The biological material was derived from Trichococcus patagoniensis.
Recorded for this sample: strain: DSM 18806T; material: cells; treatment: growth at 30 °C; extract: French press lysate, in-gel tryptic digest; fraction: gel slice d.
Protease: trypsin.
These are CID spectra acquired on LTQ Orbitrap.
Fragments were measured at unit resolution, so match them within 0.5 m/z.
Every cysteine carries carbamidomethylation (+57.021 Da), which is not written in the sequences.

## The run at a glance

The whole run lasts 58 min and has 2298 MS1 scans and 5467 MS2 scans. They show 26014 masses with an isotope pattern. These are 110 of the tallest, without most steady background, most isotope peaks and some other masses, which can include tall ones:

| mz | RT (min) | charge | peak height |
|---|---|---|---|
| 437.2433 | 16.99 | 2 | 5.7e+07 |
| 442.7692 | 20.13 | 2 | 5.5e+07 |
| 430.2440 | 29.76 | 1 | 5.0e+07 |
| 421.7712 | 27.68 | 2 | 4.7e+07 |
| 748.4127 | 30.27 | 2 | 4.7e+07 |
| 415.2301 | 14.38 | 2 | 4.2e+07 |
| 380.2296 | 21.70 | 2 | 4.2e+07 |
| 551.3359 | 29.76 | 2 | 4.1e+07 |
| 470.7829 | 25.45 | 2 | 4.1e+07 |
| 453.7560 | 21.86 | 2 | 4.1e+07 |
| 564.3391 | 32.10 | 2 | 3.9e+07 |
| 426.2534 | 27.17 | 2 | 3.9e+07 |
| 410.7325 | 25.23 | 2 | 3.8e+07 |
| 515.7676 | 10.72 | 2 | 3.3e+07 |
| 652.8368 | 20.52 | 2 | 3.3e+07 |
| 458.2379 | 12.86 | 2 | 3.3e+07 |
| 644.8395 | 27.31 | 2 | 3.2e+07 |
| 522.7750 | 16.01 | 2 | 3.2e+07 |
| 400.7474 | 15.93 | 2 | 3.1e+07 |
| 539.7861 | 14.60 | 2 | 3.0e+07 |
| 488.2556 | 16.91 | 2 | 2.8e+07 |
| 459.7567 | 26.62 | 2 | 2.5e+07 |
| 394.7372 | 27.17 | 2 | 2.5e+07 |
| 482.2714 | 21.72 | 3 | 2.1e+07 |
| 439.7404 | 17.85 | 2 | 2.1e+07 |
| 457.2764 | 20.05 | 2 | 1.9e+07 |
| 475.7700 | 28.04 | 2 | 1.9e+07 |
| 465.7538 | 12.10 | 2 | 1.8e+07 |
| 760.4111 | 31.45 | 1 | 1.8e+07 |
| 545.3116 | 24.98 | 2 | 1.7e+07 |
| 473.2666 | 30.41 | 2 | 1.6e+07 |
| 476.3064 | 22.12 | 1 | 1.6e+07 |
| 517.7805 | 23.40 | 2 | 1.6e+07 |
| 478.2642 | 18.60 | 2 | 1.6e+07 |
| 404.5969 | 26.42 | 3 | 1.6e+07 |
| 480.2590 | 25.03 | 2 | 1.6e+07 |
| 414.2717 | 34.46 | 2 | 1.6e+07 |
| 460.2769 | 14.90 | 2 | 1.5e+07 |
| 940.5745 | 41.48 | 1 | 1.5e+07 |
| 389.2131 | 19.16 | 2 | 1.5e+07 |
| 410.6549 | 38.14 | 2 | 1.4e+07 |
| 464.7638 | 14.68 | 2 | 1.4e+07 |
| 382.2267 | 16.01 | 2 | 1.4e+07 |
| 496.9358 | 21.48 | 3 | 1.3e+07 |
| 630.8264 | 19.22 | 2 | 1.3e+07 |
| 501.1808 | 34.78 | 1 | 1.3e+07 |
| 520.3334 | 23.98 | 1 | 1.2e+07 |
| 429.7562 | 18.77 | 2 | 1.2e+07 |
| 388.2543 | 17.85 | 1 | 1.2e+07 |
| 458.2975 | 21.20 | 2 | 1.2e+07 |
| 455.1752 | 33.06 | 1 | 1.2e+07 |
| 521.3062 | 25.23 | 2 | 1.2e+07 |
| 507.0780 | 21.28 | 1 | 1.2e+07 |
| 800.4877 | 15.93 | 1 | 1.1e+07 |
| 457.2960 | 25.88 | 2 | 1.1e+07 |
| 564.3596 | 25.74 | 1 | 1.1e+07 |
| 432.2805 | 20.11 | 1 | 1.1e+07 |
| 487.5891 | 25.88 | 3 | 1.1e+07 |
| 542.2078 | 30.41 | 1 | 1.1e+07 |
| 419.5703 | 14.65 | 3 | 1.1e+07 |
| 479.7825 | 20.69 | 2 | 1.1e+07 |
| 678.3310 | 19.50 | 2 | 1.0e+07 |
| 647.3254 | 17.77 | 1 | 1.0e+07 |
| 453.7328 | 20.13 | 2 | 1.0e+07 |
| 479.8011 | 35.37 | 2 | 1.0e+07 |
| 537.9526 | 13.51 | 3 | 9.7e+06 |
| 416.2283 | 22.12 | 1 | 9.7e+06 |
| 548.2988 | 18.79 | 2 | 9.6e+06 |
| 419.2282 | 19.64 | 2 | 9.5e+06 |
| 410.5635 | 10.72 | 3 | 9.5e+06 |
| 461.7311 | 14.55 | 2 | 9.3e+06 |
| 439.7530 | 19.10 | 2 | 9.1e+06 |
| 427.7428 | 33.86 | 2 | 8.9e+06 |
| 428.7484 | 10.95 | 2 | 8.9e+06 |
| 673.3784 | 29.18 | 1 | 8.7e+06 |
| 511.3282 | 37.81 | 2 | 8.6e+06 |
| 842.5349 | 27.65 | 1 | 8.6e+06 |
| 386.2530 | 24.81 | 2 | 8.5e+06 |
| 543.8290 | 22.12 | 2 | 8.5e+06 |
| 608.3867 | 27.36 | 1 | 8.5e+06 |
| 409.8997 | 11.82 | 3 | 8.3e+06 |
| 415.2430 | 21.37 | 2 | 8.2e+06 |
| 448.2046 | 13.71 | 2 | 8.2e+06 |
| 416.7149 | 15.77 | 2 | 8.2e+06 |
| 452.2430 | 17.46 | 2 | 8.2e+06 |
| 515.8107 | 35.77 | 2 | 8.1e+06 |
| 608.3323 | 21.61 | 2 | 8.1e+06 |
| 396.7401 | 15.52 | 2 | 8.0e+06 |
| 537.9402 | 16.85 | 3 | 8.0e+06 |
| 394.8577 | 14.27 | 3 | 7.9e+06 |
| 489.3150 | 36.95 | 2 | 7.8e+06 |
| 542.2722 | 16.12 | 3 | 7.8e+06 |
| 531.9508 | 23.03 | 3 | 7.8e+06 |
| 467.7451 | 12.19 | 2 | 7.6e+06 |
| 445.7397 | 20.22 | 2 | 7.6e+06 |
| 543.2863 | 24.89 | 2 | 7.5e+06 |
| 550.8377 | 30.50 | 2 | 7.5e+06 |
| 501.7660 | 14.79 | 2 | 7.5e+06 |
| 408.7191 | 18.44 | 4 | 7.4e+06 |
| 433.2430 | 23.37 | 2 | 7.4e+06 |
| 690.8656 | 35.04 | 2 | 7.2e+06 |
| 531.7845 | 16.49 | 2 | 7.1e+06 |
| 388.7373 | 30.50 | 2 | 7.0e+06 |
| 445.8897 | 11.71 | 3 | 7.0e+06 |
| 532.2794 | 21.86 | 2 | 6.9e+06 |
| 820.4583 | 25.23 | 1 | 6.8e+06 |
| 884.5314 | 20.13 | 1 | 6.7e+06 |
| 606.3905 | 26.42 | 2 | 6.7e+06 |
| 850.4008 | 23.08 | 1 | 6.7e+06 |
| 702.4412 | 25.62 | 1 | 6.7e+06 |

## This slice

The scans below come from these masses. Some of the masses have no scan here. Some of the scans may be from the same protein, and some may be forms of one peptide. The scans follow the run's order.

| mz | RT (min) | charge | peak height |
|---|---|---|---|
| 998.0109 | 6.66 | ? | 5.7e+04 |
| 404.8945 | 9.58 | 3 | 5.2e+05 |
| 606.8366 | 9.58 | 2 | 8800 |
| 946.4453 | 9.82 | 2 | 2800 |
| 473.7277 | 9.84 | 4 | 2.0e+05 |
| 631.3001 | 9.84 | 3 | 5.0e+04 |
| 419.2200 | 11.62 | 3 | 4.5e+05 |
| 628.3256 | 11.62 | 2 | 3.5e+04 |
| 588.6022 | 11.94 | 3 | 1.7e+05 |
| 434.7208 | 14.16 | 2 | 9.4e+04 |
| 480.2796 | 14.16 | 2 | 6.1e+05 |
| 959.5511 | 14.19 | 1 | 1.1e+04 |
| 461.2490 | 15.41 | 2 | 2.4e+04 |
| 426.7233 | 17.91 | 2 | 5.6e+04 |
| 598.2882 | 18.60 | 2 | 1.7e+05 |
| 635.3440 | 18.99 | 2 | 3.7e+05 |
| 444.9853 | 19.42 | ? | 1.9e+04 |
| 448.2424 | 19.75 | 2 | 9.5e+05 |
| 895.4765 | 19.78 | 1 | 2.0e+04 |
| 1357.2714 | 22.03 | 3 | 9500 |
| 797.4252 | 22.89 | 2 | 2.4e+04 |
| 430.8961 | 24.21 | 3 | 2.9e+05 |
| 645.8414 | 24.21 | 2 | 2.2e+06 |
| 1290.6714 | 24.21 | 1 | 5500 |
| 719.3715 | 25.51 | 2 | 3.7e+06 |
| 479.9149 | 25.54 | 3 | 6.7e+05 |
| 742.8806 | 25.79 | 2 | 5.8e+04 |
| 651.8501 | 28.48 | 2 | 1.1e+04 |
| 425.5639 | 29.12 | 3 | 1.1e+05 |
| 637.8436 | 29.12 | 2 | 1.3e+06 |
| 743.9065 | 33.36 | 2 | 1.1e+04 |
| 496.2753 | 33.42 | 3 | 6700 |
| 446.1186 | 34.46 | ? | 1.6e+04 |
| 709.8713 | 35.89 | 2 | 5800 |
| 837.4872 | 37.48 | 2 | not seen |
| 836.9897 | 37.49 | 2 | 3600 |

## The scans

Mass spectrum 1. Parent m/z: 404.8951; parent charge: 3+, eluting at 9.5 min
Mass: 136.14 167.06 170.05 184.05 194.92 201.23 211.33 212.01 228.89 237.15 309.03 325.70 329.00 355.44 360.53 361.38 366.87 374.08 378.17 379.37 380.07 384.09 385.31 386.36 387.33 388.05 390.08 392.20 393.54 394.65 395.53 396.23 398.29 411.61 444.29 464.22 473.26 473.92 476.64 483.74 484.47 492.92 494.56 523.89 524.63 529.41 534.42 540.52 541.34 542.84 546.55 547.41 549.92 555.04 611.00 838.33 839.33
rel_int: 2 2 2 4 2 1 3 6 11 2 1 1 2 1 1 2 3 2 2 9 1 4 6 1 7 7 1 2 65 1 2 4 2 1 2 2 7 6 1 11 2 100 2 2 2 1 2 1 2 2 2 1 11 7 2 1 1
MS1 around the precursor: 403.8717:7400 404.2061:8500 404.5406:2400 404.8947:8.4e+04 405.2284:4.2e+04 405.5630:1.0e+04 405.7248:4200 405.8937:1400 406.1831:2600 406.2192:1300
Candidates:
- NNPDRLEVKK, probability 99%
From: Large ribosomal subunit protein bL33 (rpmG, A0A2T5ILD9)
Ions assigned: 228.89 (b2); 483.74 (y8-18^2+); 492.92 (y8^2+); 549.92 (y9^2+)

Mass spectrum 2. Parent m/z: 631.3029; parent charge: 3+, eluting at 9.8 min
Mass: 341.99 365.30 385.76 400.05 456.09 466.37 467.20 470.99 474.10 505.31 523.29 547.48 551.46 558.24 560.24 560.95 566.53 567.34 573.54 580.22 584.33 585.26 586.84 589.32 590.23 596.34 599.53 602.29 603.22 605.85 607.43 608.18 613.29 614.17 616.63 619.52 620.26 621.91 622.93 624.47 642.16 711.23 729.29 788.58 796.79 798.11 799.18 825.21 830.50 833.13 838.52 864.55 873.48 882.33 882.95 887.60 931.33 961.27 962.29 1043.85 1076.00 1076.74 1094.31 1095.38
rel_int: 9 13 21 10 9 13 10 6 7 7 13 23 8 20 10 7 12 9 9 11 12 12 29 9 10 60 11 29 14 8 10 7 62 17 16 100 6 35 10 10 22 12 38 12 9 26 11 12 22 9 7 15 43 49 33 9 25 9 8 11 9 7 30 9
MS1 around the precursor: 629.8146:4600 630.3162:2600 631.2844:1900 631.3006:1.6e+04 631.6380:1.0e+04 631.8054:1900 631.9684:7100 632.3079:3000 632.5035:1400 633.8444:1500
Candidates:
- KSTGNNPVYTTSGERGHS, probability 99%
From: General stress protein 13 (C8U37_112117, A0A2T5IJ48)
Ions assigned: 456.09 (y4); 466.37 (y9^2+); 596.34 (b17^3+); 602.29 (b6); 603.22 (b6 iso1); 642.16 (y6); 711.23 (y7-18); 729.29 (y7); 796.79 (b15^2+); 825.21 (b16^2+); 873.48 (y17-18^2+); 882.33 (y17^2+); 931.33 (y9); 961.27 (b9); 1094.31 (y10); 1095.38 (y10 iso1)

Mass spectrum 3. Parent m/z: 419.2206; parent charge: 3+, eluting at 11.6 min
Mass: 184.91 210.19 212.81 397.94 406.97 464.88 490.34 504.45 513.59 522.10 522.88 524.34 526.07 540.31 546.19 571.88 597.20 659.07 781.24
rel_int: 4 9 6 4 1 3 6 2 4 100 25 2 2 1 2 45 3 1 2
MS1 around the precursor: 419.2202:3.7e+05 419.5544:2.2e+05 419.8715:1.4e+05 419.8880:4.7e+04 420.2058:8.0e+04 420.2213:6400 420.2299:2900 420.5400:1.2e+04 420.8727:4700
Candidates:
- IVDM[Oxidation]AIAQHNK, probability 99%
From: Lipid II isoglutaminyl synthase (glutamine-hydrolyzing) subunit GatD (gatD, A0A2T5IN61)
Ions assigned: 184.91 (a2); 212.81 (b2); 397.94 (y3); 464.88 (y8^2+); 522.10 (y9^2+); 571.88 (y10^2+); 597.20 (y5); 781.24 (y7)

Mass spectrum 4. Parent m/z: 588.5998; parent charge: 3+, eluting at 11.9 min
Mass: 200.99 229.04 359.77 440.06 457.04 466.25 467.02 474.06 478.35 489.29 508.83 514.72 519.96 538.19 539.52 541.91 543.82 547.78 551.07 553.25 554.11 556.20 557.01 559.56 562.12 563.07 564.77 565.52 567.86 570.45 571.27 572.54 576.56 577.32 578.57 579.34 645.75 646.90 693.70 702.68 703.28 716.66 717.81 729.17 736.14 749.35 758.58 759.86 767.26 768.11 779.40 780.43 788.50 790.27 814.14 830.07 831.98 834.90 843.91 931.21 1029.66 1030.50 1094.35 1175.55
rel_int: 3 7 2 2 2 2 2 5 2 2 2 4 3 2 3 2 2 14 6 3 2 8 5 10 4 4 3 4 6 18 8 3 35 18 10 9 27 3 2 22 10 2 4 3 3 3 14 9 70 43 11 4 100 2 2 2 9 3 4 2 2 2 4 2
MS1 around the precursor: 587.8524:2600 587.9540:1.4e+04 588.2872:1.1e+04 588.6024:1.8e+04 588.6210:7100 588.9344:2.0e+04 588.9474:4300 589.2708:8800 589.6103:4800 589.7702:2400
Relative to scan 2, the neutral mass is about 128.11 Da lighter. Recurring here: scan 2's y7, y9^2+ and y10. Moved by the same mass: scan 2's b6 to 474.06 (b5 here).
Candidates:
- STGNNPVYTTSGERGHS, probability 90%
From: General stress protein 13 (C8U37_112117, A0A2T5IJ48)
Ions assigned: 466.25 (y9^2+); 474.06 (b5); 547.78 (y10^2+); 559.56 (y16^3+); 645.75 (y12^2+ or b13-18^2+); 702.68 (y13^2+); 729.17 (y7); 759.86 (y14^2+); 779.40 (y15-18^2+); 788.50 (y15^2+); 1094.35 (y10)

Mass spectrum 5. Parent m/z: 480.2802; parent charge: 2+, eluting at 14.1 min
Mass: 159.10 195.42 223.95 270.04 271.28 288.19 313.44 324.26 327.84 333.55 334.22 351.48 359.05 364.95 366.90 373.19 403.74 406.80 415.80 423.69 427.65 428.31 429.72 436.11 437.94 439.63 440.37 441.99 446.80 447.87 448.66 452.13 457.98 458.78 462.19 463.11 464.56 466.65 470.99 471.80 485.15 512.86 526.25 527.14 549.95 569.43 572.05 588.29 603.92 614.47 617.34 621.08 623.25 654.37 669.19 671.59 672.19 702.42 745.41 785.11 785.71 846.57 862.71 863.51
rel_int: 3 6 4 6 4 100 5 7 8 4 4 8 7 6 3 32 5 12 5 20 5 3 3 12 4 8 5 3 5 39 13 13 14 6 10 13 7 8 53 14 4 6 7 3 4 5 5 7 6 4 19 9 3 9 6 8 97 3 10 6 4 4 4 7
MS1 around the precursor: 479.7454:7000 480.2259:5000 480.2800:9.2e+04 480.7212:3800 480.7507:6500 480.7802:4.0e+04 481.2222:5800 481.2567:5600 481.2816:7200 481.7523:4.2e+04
Candidates:
- LTKDVDLR, probability 99%
From: Single-stranded DNA-binding protein (C8U37_11359, A0A2T5IIM9)
Ions assigned: 288.19 (y2); 373.19 (y6^2+); 423.69 (y7^2+); 470.99 (parent-18^2+); 617.34 (y5); 654.37 (b6-18); 672.19 (b6); 745.41 (y6)

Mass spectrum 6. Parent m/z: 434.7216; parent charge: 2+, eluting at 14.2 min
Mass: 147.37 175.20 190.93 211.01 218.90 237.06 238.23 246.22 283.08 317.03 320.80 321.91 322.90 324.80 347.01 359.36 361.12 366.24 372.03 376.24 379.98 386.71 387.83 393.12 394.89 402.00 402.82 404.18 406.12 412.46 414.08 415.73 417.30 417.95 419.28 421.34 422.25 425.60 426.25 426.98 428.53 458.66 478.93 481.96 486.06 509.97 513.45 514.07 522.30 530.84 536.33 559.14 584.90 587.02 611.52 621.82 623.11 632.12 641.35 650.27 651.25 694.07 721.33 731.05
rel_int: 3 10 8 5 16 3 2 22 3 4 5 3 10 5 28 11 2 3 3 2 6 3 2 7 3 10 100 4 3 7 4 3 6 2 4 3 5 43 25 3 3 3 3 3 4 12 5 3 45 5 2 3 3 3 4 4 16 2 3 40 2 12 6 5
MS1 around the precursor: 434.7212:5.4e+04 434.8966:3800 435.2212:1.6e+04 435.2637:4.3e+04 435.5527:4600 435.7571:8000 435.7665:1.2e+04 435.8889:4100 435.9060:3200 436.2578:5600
Candidates:
- M[Oxidation]AQYLAR, probability 99%
From: DNA polymerase III PolC-type (polC, A0A2T5IK89)
Ions assigned: 175.20 (y1); 190.93 (a2); 218.90 (b2); 246.22 (y2); 347.01 (b3); 359.36 (y3); 425.60 (parent-18^2+); 509.97 (b4); 522.30 (y4); 623.11 (b5); 650.27 (y5); 651.25 (y5 iso1); 694.07 (b6); 721.33 (y6)

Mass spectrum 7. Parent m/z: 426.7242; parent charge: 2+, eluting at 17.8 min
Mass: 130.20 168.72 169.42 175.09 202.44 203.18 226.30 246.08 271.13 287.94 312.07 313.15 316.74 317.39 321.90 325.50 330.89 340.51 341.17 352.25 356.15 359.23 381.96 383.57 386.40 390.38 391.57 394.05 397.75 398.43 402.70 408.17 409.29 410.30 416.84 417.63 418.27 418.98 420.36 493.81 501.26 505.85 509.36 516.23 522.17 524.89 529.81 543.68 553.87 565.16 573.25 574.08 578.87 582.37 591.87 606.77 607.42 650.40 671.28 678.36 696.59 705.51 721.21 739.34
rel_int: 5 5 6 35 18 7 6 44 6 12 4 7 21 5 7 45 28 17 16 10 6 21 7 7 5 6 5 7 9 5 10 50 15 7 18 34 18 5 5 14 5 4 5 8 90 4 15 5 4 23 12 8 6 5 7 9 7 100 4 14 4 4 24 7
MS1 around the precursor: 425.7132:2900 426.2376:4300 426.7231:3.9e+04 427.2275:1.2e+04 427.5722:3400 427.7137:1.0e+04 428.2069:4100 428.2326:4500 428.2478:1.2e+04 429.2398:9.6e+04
Against scan 6, the neutral mass is about 15.99 Da lighter. The peaks in common include that scan's y2, y3, y4, y5 and y6. Shifted by that mass: that scan's b2 to 203.18, b3 to 330.89, b5 to 607.42, b6 to 678.36.
Candidates:
- MAQYLAR, probability 98%
From: DNA polymerase III PolC-type (polC, A0A2T5IK89)
Ions assigned: 175.09 (y1 or a2); 203.18 (b2); 246.08 (y2); 313.15 (b3-18); 325.50 (y5^2+); 330.89 (b3); 341.17 (y3-18); 359.23 (y3); 417.63 (parent-18^2+); 522.17 (y4); 607.42 (b5); 650.40 (y5); 678.36 (b6); 721.21 (y6)

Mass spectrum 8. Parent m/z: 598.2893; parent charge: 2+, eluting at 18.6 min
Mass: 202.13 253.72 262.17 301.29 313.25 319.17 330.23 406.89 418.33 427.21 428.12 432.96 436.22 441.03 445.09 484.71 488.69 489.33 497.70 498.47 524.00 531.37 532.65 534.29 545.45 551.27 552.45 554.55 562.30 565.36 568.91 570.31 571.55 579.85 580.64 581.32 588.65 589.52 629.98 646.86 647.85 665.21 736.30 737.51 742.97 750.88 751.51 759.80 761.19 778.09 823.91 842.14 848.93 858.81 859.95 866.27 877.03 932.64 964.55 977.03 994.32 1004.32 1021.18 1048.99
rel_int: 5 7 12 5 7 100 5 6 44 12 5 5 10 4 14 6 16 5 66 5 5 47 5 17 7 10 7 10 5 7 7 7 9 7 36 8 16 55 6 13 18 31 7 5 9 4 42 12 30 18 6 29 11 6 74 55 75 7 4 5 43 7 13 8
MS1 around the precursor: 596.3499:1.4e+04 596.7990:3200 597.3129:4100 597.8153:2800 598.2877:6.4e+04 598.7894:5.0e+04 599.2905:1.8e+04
Candidates:
- SNQDGYLVGSR, probability 99%
From: DNA polymerase III PolC-type (polC, A0A2T5IK89)
Ions assigned: 202.13 (b2); 262.17 (y2); 313.25 (b3-17); 319.17 (y3); 330.23 (b3); 418.33 (y4); 427.21 (b4-18); 445.09 (b4); 488.69 (y9-18^2+); 497.70 (y9^2+); 531.37 (y5); 589.52 (parent-18^2+); 665.21 (b6); 751.51 (y7); 761.19 (b7-17); 778.09 (b7); 866.27 (y8); 994.32 (y9); 1004.32 (b10-17); 1021.18 (b10)

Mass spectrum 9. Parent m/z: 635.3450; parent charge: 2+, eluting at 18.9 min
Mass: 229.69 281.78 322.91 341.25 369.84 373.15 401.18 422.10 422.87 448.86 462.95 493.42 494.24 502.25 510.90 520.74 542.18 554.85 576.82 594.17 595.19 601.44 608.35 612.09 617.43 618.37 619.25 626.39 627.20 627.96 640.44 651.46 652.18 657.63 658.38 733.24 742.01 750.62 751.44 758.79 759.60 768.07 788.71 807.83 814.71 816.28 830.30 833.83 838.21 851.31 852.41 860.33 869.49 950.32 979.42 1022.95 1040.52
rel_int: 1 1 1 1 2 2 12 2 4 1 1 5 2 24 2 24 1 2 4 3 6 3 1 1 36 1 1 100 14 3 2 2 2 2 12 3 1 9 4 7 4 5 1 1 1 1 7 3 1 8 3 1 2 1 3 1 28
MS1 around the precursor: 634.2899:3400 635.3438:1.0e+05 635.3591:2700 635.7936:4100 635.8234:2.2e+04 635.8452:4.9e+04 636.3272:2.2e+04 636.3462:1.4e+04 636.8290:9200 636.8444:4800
Candidates:
- QTPLATGVTPER, probability 99%
From: Heliorhodopsin (C8U37_11650, A0A2T5IFY6)
Ions assigned: 401.18 (y3); 493.42 (b5-18); 502.25 (y4); 520.74 (y10^2+); 594.17 (b6-18); 595.19 (b6-17); 601.44 (y5); 626.39 (parent-18^2+); 651.46 (b7-18); 658.38 (y6); 750.62 (b8-18); 830.30 (y8); 851.31 (b9-18); 1040.52 (y10)

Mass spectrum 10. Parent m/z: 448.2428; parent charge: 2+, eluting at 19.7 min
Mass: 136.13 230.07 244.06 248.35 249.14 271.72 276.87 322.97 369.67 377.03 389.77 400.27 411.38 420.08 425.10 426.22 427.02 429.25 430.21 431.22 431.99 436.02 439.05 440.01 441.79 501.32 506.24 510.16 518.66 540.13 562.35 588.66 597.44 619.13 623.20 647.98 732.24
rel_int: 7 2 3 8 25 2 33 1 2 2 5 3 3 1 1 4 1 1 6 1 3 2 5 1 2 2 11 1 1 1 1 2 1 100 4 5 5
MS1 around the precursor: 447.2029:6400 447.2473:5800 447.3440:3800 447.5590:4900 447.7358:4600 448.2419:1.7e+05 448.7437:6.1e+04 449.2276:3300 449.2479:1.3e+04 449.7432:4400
Candidates:
- YLIEETK, probability 99%
From: SsrA-binding protein (smpB, A0A2T5INA9)
Ions assigned: 249.14 (a2); 276.87 (b2); 377.03 (y3); 439.05 (parent-18^2+); 506.24 (y4); 619.13 (y5); 647.98 (b5); 732.24 (y6)

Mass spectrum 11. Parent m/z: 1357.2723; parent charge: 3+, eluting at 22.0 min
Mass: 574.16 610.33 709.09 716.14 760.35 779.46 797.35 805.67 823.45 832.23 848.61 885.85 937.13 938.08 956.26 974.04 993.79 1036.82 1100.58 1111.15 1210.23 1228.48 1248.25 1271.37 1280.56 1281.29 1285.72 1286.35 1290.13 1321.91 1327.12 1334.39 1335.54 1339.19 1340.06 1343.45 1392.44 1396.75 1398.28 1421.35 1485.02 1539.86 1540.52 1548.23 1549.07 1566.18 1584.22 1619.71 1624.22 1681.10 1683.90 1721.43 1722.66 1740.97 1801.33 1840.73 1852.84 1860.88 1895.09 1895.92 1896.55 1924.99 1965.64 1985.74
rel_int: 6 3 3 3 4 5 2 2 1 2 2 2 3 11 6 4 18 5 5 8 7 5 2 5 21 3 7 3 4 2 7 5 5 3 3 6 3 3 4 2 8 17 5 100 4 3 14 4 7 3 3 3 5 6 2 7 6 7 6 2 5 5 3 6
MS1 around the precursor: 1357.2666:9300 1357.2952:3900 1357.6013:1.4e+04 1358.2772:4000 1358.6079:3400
Candidates:
- ETGAGSSNQAAPSANFGSSKSFESNQN[Deamidated]QGQYNNQYSSPK, probability 25%
- ETGAGSSNQAAPSANFGSSKSFESNQNQ[Deamidated]GQYNNQYSSPK, probability 15%
- ETGAGSSNQAAPSANFGSSKSFESN[Deamidated]QNQGQYNNQYSSPK, probability 10%
- ETGAGSSNQAAPSANFGSSKSFESNQNQGQYNNQYSSPK selected as M+1, probability 10%
- none of these, probability 40%
From: Single-stranded DNA-binding protein (C8U37_11359, A0A2T5IIM9), if the peptide is right
Ions assigned, taking the likeliest candidate: 823.45 (y7); 993.79 (y17^2+); 1100.58 (y9); 1111.15 (y19^2+); 1228.48 (y10); 1280.56 (y37^3+); 1285.72 (y11); 1343.45 (b15); 1396.75 (y12-17); 1539.86 (y28-18^2+); 1548.23 (y28^2+); 1584.22 (y29^2+); 1619.71 (y30^2+); 1624.22 (b32^2+); 1683.90 (y31^2+); 1740.97 (y32^2+)

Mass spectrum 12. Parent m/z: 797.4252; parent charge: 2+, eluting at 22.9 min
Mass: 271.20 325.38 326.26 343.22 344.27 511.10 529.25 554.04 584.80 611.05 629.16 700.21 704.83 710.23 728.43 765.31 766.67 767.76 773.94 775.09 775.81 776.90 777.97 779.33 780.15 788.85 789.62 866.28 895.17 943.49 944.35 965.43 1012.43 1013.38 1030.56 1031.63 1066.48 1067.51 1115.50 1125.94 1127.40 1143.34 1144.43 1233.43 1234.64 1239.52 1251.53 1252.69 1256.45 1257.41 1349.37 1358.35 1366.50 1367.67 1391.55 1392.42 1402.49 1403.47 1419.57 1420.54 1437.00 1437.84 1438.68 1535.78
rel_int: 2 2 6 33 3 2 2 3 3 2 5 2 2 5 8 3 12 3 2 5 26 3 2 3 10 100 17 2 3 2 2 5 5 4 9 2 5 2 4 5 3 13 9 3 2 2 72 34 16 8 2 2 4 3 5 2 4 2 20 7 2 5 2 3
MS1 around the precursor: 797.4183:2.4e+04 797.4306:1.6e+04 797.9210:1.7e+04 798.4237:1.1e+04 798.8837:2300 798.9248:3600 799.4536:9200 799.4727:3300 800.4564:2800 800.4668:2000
Candidates:
- RADGQTVTGGSILYR, probability 99%
From: Large ribosomal subunit protein bL27 (rpmA, A0A2T5IR69)
Ions assigned: 343.22 (b3); 511.10 (b5-17); 611.05 (b6-18); 629.16 (b6); 700.21 (a7); 728.43 (b7); 765.31 (y7); 943.49 (b10); 965.43 (y9); 1012.43 (b11-18); 1030.56 (b11); 1031.63 (b11 iso1); 1066.48 (y10); 1067.51 (y10 iso1); 1115.50 (a12); 1143.34 (b12); 1144.43 (b12 iso1); 1233.43 (y12-18); 1239.52 (b13-17); 1251.53 (y12); 1252.69 (y12 iso1); 1256.45 (b13); 1257.41 (b13 iso1); 1366.50 (y13); 1367.67 (y13 iso1); 1391.55 (a14); 1402.49 (b14-17); 1403.47 (b14-17 iso1); 1419.57 (b14)

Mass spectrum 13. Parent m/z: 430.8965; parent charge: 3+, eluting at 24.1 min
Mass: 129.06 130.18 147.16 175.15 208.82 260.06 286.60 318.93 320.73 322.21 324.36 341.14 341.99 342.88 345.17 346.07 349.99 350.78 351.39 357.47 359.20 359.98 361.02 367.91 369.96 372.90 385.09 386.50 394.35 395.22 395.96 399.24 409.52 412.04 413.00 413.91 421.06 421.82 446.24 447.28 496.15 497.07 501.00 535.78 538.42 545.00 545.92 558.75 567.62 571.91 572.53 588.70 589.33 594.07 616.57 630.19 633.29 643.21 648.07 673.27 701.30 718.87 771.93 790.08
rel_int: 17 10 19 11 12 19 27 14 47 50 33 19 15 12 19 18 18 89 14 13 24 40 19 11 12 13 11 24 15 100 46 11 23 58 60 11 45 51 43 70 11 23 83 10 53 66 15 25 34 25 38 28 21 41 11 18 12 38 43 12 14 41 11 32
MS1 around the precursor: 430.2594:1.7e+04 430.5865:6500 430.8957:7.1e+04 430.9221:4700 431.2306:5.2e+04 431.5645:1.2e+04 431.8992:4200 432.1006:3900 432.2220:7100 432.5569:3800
Candidates:
- GVGM[Oxidation]TGEAAAGLIK, probability 99%
From: V/A-type H+-transporting ATPase subunit K (C8U37_101250, A0A2T5IRF5)
Ions assigned: 260.06 (y2); 286.60 (y6^2+); 322.21 (y7^2+); 324.36 (b7^2+); 359.98 (b8^2+); 372.90 (y3); 386.50 (y8^2+ or b9-18^2+); 395.96 (b9^2+); 412.04 (y4-18); 501.00 (y5); 567.62 (y12^2+); 572.53 (b13^2+); 643.21 (y7); 648.07 (b7); 790.08 (b9)

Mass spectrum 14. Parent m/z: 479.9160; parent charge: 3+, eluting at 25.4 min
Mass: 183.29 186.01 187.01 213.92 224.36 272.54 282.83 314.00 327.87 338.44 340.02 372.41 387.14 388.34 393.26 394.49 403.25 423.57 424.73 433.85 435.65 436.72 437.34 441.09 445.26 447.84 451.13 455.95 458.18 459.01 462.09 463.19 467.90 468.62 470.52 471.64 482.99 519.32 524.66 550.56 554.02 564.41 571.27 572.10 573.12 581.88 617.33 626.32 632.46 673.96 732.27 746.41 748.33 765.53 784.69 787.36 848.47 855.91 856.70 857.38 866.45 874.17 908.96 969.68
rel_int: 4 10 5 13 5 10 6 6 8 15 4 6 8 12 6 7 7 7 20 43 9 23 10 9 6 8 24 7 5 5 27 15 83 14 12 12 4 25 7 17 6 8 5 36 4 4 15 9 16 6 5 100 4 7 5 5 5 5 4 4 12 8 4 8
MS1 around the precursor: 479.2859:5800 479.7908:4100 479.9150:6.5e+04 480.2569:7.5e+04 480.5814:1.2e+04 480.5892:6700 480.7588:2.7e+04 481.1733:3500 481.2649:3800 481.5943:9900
Relative to scan 12, this peptide measures about 156.11 Da lighter. The peaks in common include scan 12's y7. Moved by the same mass: that scan's b7 to 572.10 (b6 here), b10 to 787.36 (b9 here), b11 to 874.17 (b10 here).
Candidates:
- ADGQTVTGGSILYR, probability 99%
From: Large ribosomal subunit protein bL27 (rpmA, A0A2T5IR69)
Ions assigned: 424.73 (y8-18^2+); 433.85 (y8^2+); 451.13 (y3); 550.56 (b12^2+); 564.41 (y4); 572.10 (b6); 573.12 (b6 iso1); 617.33 (y12-18^2+); 626.32 (y12^2+); 632.46 (b13^2+); 765.53 (y7); 787.36 (b9); 866.45 (y8); 874.17 (b10)

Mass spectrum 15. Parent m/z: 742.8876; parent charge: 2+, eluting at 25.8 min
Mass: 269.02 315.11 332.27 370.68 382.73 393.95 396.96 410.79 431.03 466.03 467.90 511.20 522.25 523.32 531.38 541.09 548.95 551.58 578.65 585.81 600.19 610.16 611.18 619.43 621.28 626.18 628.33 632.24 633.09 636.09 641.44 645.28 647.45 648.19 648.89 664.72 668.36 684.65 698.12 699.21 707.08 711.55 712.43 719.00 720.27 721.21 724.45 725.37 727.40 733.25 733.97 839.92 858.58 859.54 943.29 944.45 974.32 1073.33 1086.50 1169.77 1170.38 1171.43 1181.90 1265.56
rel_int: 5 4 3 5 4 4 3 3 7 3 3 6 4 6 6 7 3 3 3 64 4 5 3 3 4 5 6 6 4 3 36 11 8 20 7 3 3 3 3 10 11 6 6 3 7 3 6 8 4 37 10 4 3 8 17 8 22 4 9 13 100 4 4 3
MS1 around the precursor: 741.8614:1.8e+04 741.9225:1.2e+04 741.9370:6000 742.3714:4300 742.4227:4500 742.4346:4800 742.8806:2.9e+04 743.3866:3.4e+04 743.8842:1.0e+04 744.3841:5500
Candidates:
- AN[Deamidated]GAPVDDVTIQGVK, probability 95%
From: PTS system IID component (Man family) (C8U37_10883, A0A2T5IL09)
Ions assigned: 315.11 (b4); 393.95 (b5-18); 431.03 (y4); 511.20 (b6); 585.81 (y11^2+); 621.28 (y12^2+); 626.18 (b7); 645.28 (y6); 707.08 (y14^2+); 733.97 (parent-18^2+); 859.54 (y8); 974.32 (y9); 1073.33 (y10); 1170.38 (y11); 1171.43 (y11 iso1)

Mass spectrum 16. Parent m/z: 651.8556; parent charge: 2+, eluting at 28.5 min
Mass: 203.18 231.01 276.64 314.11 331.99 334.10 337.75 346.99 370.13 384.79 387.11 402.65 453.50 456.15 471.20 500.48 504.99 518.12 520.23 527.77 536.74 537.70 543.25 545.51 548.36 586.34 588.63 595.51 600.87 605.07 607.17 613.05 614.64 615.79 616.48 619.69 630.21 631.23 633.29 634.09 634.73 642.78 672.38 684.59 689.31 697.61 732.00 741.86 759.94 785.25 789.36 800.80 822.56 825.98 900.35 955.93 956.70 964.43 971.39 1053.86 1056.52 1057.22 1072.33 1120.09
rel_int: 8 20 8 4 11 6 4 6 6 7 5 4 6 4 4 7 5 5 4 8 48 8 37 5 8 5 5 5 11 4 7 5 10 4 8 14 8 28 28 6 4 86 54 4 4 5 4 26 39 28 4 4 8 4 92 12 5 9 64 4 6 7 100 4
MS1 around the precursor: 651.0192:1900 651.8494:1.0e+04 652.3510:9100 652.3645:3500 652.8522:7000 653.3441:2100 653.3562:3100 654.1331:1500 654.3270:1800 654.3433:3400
Candidates:
- MVTADLEPVTVK, probability 99%
From: Phosphinothricin acetyltransferase (C8U37_11944, A0A2T5IDV4)
Ions assigned: 203.18 (a2); 231.01 (b2); 314.11 (b3-18); 331.99 (b3); 346.99 (y3); 518.12 (b5); 527.77 (y10-18^2+); 536.74 (y10^2+); 543.25 (y5); 586.34 (y11^2+); 613.05 (b6-18); 631.23 (b6); 642.78 (parent-18^2+); 672.38 (y6); 759.94 (b7); 785.25 (y7); 900.35 (y8); 971.39 (y9); 1072.33 (y10)

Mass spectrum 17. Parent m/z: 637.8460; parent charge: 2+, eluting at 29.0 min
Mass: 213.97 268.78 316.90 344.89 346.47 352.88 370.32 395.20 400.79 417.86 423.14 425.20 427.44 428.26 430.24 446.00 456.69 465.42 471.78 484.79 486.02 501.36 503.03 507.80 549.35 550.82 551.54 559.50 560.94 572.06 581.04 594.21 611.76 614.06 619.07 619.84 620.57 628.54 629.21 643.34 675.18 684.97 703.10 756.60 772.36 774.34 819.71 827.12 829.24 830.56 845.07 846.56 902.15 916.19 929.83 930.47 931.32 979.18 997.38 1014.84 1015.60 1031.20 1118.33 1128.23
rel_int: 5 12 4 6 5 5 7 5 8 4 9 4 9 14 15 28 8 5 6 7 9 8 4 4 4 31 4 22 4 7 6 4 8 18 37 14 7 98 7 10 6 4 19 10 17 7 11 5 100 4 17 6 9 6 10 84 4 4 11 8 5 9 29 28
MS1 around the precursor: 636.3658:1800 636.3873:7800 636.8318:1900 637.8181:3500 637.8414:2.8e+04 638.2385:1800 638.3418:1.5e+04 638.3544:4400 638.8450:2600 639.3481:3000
Compared with scan 13, the neutral mass is about 15.99 Da lighter. The peaks in common include scan 13's y5 and y7. Shifted by that mass, divided by the ion's charge: scan 13's b9 to 774.34, y12^2+ to 559.50.
Candidates:
- GVGMTGEAAAGLIK, probability 99%
From: V/A-type H+-transporting ATPase subunit K (C8U37_101250, A0A2T5IRF5)
Ions assigned: 213.97 (b3); 316.90 (a4); 344.89 (b4); 430.24 (y4); 446.00 (b5); 456.69 (y10-18^2+); 501.36 (y5); 503.03 (b6); 550.82 (y12-18^2+); 559.50 (y12^2+); 572.06 (y6); 614.06 (b7-18); 628.54 (parent-18^2+); 643.34 (y7); 675.18 (a8); 684.97 (b8-18); 703.10 (b8); 772.36 (y8); 774.34 (b9); 827.12 (b10-18); 829.24 (y9); 845.07 (b10); 902.15 (b11); 930.47 (y10); 931.32 (y10 iso1); 997.38 (b12-18); 1118.33 (y12); 1128.23 (b13)

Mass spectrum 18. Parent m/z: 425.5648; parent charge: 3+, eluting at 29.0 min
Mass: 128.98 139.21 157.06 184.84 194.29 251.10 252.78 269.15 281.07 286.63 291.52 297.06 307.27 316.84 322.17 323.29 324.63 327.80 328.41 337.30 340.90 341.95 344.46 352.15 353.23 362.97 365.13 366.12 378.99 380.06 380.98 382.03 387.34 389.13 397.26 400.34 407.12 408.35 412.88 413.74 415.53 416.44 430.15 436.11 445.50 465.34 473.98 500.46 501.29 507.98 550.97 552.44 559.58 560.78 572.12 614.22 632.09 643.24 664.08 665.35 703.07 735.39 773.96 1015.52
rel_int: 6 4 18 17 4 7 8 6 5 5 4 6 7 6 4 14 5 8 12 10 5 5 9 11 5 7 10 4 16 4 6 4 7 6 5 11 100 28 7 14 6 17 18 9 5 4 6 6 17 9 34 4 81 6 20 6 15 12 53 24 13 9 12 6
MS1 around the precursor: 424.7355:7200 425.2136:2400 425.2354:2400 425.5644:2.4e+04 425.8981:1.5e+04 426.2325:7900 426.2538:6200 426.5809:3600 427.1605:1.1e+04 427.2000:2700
Same neutral mass as scan 17, at another charge and at about the same time. Shared peaks include that scan's b8, b9, y4, y5, y6, y7 and y12^2+.
Candidates:
- GVGMTGEAAAGLIK, probability 99%
From: V/A-type H+-transporting ATPase subunit K (C8U37_101250, A0A2T5IRF5)
Ions assigned: 157.06 (b2); 251.10 (y5^2+); 286.63 (y6^2+); 322.17 (y7^2+); 352.15 (b8^2+); 430.15 (y4); 501.29 (y5); 507.98 (b12^2+); 559.58 (y12^2+); 572.12 (y6); 632.09 (b7); 643.24 (y7); 703.07 (b8); 773.96 (b9); 1015.52 (b12)

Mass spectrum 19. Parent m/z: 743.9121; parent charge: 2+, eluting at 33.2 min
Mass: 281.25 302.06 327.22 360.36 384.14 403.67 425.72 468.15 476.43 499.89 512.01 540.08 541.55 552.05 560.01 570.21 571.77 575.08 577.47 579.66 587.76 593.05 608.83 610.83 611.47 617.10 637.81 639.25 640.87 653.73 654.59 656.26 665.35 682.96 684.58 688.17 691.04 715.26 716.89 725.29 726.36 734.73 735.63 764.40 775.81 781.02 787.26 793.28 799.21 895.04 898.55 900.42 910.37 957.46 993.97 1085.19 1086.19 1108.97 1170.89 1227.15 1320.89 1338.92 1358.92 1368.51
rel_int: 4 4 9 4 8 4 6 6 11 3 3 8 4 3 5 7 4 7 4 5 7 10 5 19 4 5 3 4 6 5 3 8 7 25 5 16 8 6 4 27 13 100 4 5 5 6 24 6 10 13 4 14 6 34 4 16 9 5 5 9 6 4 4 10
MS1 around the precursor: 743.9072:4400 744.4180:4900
Candidates:
- QSGEQGIVLVDTIK, probability 99%
From: Divergent PAP2 family protein (C8U37_112115, A0A2T5IJ36)
Ions assigned: 384.14 (b4-18); 512.01 (b5-18); 570.21 (b6-17); 575.08 (y5); 682.96 (b7-17); 688.17 (y6); 734.73 (parent-18^2+); 787.26 (y7); 799.21 (b8); 900.42 (y8); 957.46 (y9); 1085.19 (y10); 1086.19 (y10 iso1)

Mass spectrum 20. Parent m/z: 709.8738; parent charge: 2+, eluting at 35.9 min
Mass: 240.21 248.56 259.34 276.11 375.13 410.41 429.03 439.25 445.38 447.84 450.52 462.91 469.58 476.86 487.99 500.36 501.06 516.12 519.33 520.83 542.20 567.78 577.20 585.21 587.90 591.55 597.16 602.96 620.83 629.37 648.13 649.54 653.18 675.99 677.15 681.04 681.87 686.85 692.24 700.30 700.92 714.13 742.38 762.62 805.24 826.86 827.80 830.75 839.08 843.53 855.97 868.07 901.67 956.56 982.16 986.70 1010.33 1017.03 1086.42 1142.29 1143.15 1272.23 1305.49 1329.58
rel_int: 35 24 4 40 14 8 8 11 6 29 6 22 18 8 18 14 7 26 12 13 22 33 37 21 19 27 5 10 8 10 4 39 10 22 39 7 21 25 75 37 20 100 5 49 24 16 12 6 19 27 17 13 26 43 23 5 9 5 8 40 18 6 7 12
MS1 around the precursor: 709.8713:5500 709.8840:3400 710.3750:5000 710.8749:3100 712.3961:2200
Candidates:
- LYGEELPELVEK, probability 99%
From: DNA polymerase III PolC-type (polC, A0A2T5IK89)
Ions assigned: 276.11 (y2); 375.13 (y3); 462.91 (b4); 487.99 (y4); 653.18 (y11^2+); 700.92 (parent-18^2+); 714.13 (y6); 956.56 (y8); 1142.29 (y10); 1143.15 (y10 iso1); 1272.23 (b11); 1305.49 (y11)

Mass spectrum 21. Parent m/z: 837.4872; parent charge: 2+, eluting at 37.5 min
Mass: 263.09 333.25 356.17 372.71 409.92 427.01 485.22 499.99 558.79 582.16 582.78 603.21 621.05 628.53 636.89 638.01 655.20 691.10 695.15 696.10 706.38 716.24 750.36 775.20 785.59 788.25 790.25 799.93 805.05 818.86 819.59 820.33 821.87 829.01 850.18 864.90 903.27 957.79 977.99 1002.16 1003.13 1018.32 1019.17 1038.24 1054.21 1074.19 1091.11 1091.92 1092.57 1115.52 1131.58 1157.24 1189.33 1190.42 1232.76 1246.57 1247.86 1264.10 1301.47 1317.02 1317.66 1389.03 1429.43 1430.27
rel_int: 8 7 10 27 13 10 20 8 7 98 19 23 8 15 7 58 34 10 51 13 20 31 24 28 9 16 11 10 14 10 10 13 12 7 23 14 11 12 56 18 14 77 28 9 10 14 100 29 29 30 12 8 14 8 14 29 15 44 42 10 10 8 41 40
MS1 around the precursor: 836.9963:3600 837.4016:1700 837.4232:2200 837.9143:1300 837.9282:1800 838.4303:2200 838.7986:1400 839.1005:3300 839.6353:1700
Candidates:
- GVQAAGGNPLIIPIGAPK selected as M+1, probability 90%
From: Putative glutamine amidotransferase (C8U37_1125, A0A2T5IIT3)
Ions assigned: 356.17 (b4); 409.92 (b5-17); 427.01 (b5); 485.22 (y5); 582.16 (y6); 638.01 (b8-17); 655.20 (b8); 695.15 (y7 or y15^2+); 790.25 (y8-18); 1018.32 (y10); 1019.17 (y10 iso1); 1115.52 (y11-17); 1246.57 (y13); 1301.47 (b14); 1317.66 (y14)

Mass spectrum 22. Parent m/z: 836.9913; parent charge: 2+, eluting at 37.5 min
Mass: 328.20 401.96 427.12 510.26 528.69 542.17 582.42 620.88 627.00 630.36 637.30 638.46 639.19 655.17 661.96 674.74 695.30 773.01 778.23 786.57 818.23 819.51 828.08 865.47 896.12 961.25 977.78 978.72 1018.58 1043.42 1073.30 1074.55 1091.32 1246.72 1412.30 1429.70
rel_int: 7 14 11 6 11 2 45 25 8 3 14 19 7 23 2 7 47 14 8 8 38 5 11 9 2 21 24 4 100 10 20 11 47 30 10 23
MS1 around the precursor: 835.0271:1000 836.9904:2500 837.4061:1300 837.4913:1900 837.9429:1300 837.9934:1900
Candidates:
- GVQAAGGNPLIIPIGAPK, probability 90%
From: Putative glutamine amidotransferase (C8U37_1125, A0A2T5IIT3)
Ions assigned: 328.20 (a4); 427.12 (b5); 510.26 (y10^2+); 582.42 (y6); 637.30 (b8-18); 655.17 (b8); 695.30 (y7); 828.08 (parent-18^2+); 865.47 (b10); 1018.58 (y10); 1091.32 (b12); 1246.72 (y13); 1429.70 (b16)

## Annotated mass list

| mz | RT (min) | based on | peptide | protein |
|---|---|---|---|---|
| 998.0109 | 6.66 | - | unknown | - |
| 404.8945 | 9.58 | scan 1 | NNPDRLEVKK | rpmG |
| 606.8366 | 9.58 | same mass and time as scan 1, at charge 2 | NNPDRLEVKK | rpmG |
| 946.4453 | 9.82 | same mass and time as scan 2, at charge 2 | KSTGNNPVYTTSGERGHS | General stress protein 13 (A0A2T5IJ48) |
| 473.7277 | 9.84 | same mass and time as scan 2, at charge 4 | KSTGNNPVYTTSGERGHS | General stress protein 13 (A0A2T5IJ48) |
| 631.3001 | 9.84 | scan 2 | KSTGNNPVYTTSGERGHS | General stress protein 13 (A0A2T5IJ48) |
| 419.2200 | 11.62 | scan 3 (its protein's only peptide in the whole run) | IVDM[Oxidation]AIAQHNK | gatD (rests on one peptide) |
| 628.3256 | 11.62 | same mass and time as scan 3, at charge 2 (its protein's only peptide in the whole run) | IVDM[Oxidation]AIAQHNK | gatD (rests on one peptide) |
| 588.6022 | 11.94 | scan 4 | STGNNPVYTTSGERGHS | General stress protein 13 (A0A2T5IJ48) |
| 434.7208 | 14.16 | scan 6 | M[Oxidation]AQYLAR | polC |
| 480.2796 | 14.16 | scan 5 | LTKDVDLR | Single-stranded DNA-binding protein (A0A2T5IIM9) |
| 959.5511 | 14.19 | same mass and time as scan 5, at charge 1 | LTKDVDLR | Single-stranded DNA-binding protein (A0A2T5IIM9) |
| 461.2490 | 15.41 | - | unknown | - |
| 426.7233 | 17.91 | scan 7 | MAQYLAR | polC |
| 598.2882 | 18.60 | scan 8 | SNQDGYLVGSR | polC |
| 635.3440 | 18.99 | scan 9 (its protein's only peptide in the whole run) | QTPLATGVTPER | Heliorhodopsin (A0A2T5IFY6) (rests on one peptide) |
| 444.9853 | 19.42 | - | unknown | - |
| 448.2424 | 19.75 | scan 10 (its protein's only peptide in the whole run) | YLIEETK | smpB (rests on one peptide) |
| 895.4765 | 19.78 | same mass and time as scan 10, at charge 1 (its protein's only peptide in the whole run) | YLIEETK | smpB (rests on one peptide) |
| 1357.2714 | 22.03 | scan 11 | ETGAGSSNQAAPSANFGSSKSFESNQN[Deamidated]QGQYNNQYSSPK (only a guess) | Single-stranded DNA-binding protein (A0A2T5IIM9), if the peptide is right |
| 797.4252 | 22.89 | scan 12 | RADGQTVTGGSILYR | rpmA |
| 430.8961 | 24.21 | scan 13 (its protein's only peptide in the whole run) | GVGM[Oxidation]TGEAAAGLIK | V/A-type H+-transporting ATPase subunit K (A0A2T5IRF5) (rests on one peptide) |
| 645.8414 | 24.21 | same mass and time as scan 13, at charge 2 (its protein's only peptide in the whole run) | GVGM[Oxidation]TGEAAAGLIK | V/A-type H+-transporting ATPase subunit K (A0A2T5IRF5) (rests on one peptide) |
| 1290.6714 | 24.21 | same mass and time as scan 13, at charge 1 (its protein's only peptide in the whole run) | GVGM[Oxidation]TGEAAAGLIK | V/A-type H+-transporting ATPase subunit K (A0A2T5IRF5) (rests on one peptide) |
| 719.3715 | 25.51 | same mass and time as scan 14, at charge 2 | ADGQTVTGGSILYR | rpmA |
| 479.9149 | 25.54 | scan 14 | ADGQTVTGGSILYR | rpmA |
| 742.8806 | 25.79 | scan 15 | AN[Deamidated]GAPVDDVTIQGVK | PTS system IID component (Man family) (A0A2T5IL09) |
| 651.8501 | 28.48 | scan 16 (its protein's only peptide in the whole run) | MVTADLEPVTVK | Phosphinothricin acetyltransferase (A0A2T5IDV4) (rests on one peptide) |
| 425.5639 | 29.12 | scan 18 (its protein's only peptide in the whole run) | GVGMTGEAAAGLIK | V/A-type H+-transporting ATPase subunit K (A0A2T5IRF5) (rests on one peptide) |
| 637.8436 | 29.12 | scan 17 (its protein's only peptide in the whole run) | GVGMTGEAAAGLIK | V/A-type H+-transporting ATPase subunit K (A0A2T5IRF5) (rests on one peptide) |
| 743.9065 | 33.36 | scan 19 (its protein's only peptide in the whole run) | QSGEQGIVLVDTIK | Divergent PAP2 family protein (A0A2T5IJ36) (rests on one peptide) |
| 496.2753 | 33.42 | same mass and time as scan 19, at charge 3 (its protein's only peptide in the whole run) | QSGEQGIVLVDTIK | Divergent PAP2 family protein (A0A2T5IJ36) (rests on one peptide) |
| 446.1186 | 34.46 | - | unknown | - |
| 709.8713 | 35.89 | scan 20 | LYGEELPELVEK | polC |
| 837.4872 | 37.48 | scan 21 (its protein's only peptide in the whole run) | GVQAAGGNPLIIPIGAPK selected as M+1 | Putative glutamine amidotransferase (A0A2T5IIT3) (rests on one peptide) |
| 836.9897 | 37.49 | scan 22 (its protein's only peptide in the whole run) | GVQAAGGNPLIIPIGAPK | Putative glutamine amidotransferase (A0A2T5IIT3) (rests on one peptide) |

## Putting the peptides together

- Scans 2 and 4: 2 peptides of General stress protein 13 (C8U37_112117, A0A2T5IJ48). These scans cover residues 126-143 of its 143 residues.
- Scans 6, 7, 8 and 20: 3 peptides of DNA polymerase III PolC-type (polC, A0A2T5IK89). These scans cover residues 175-181, 843-854 and 882-892 of its 1445 residues.
- Scans 12 and 14: 2 peptides of Large ribosomal subunit protein bL27 (rpmA, A0A2T5IR69). These scans cover residues 33-47 of its 94 residues.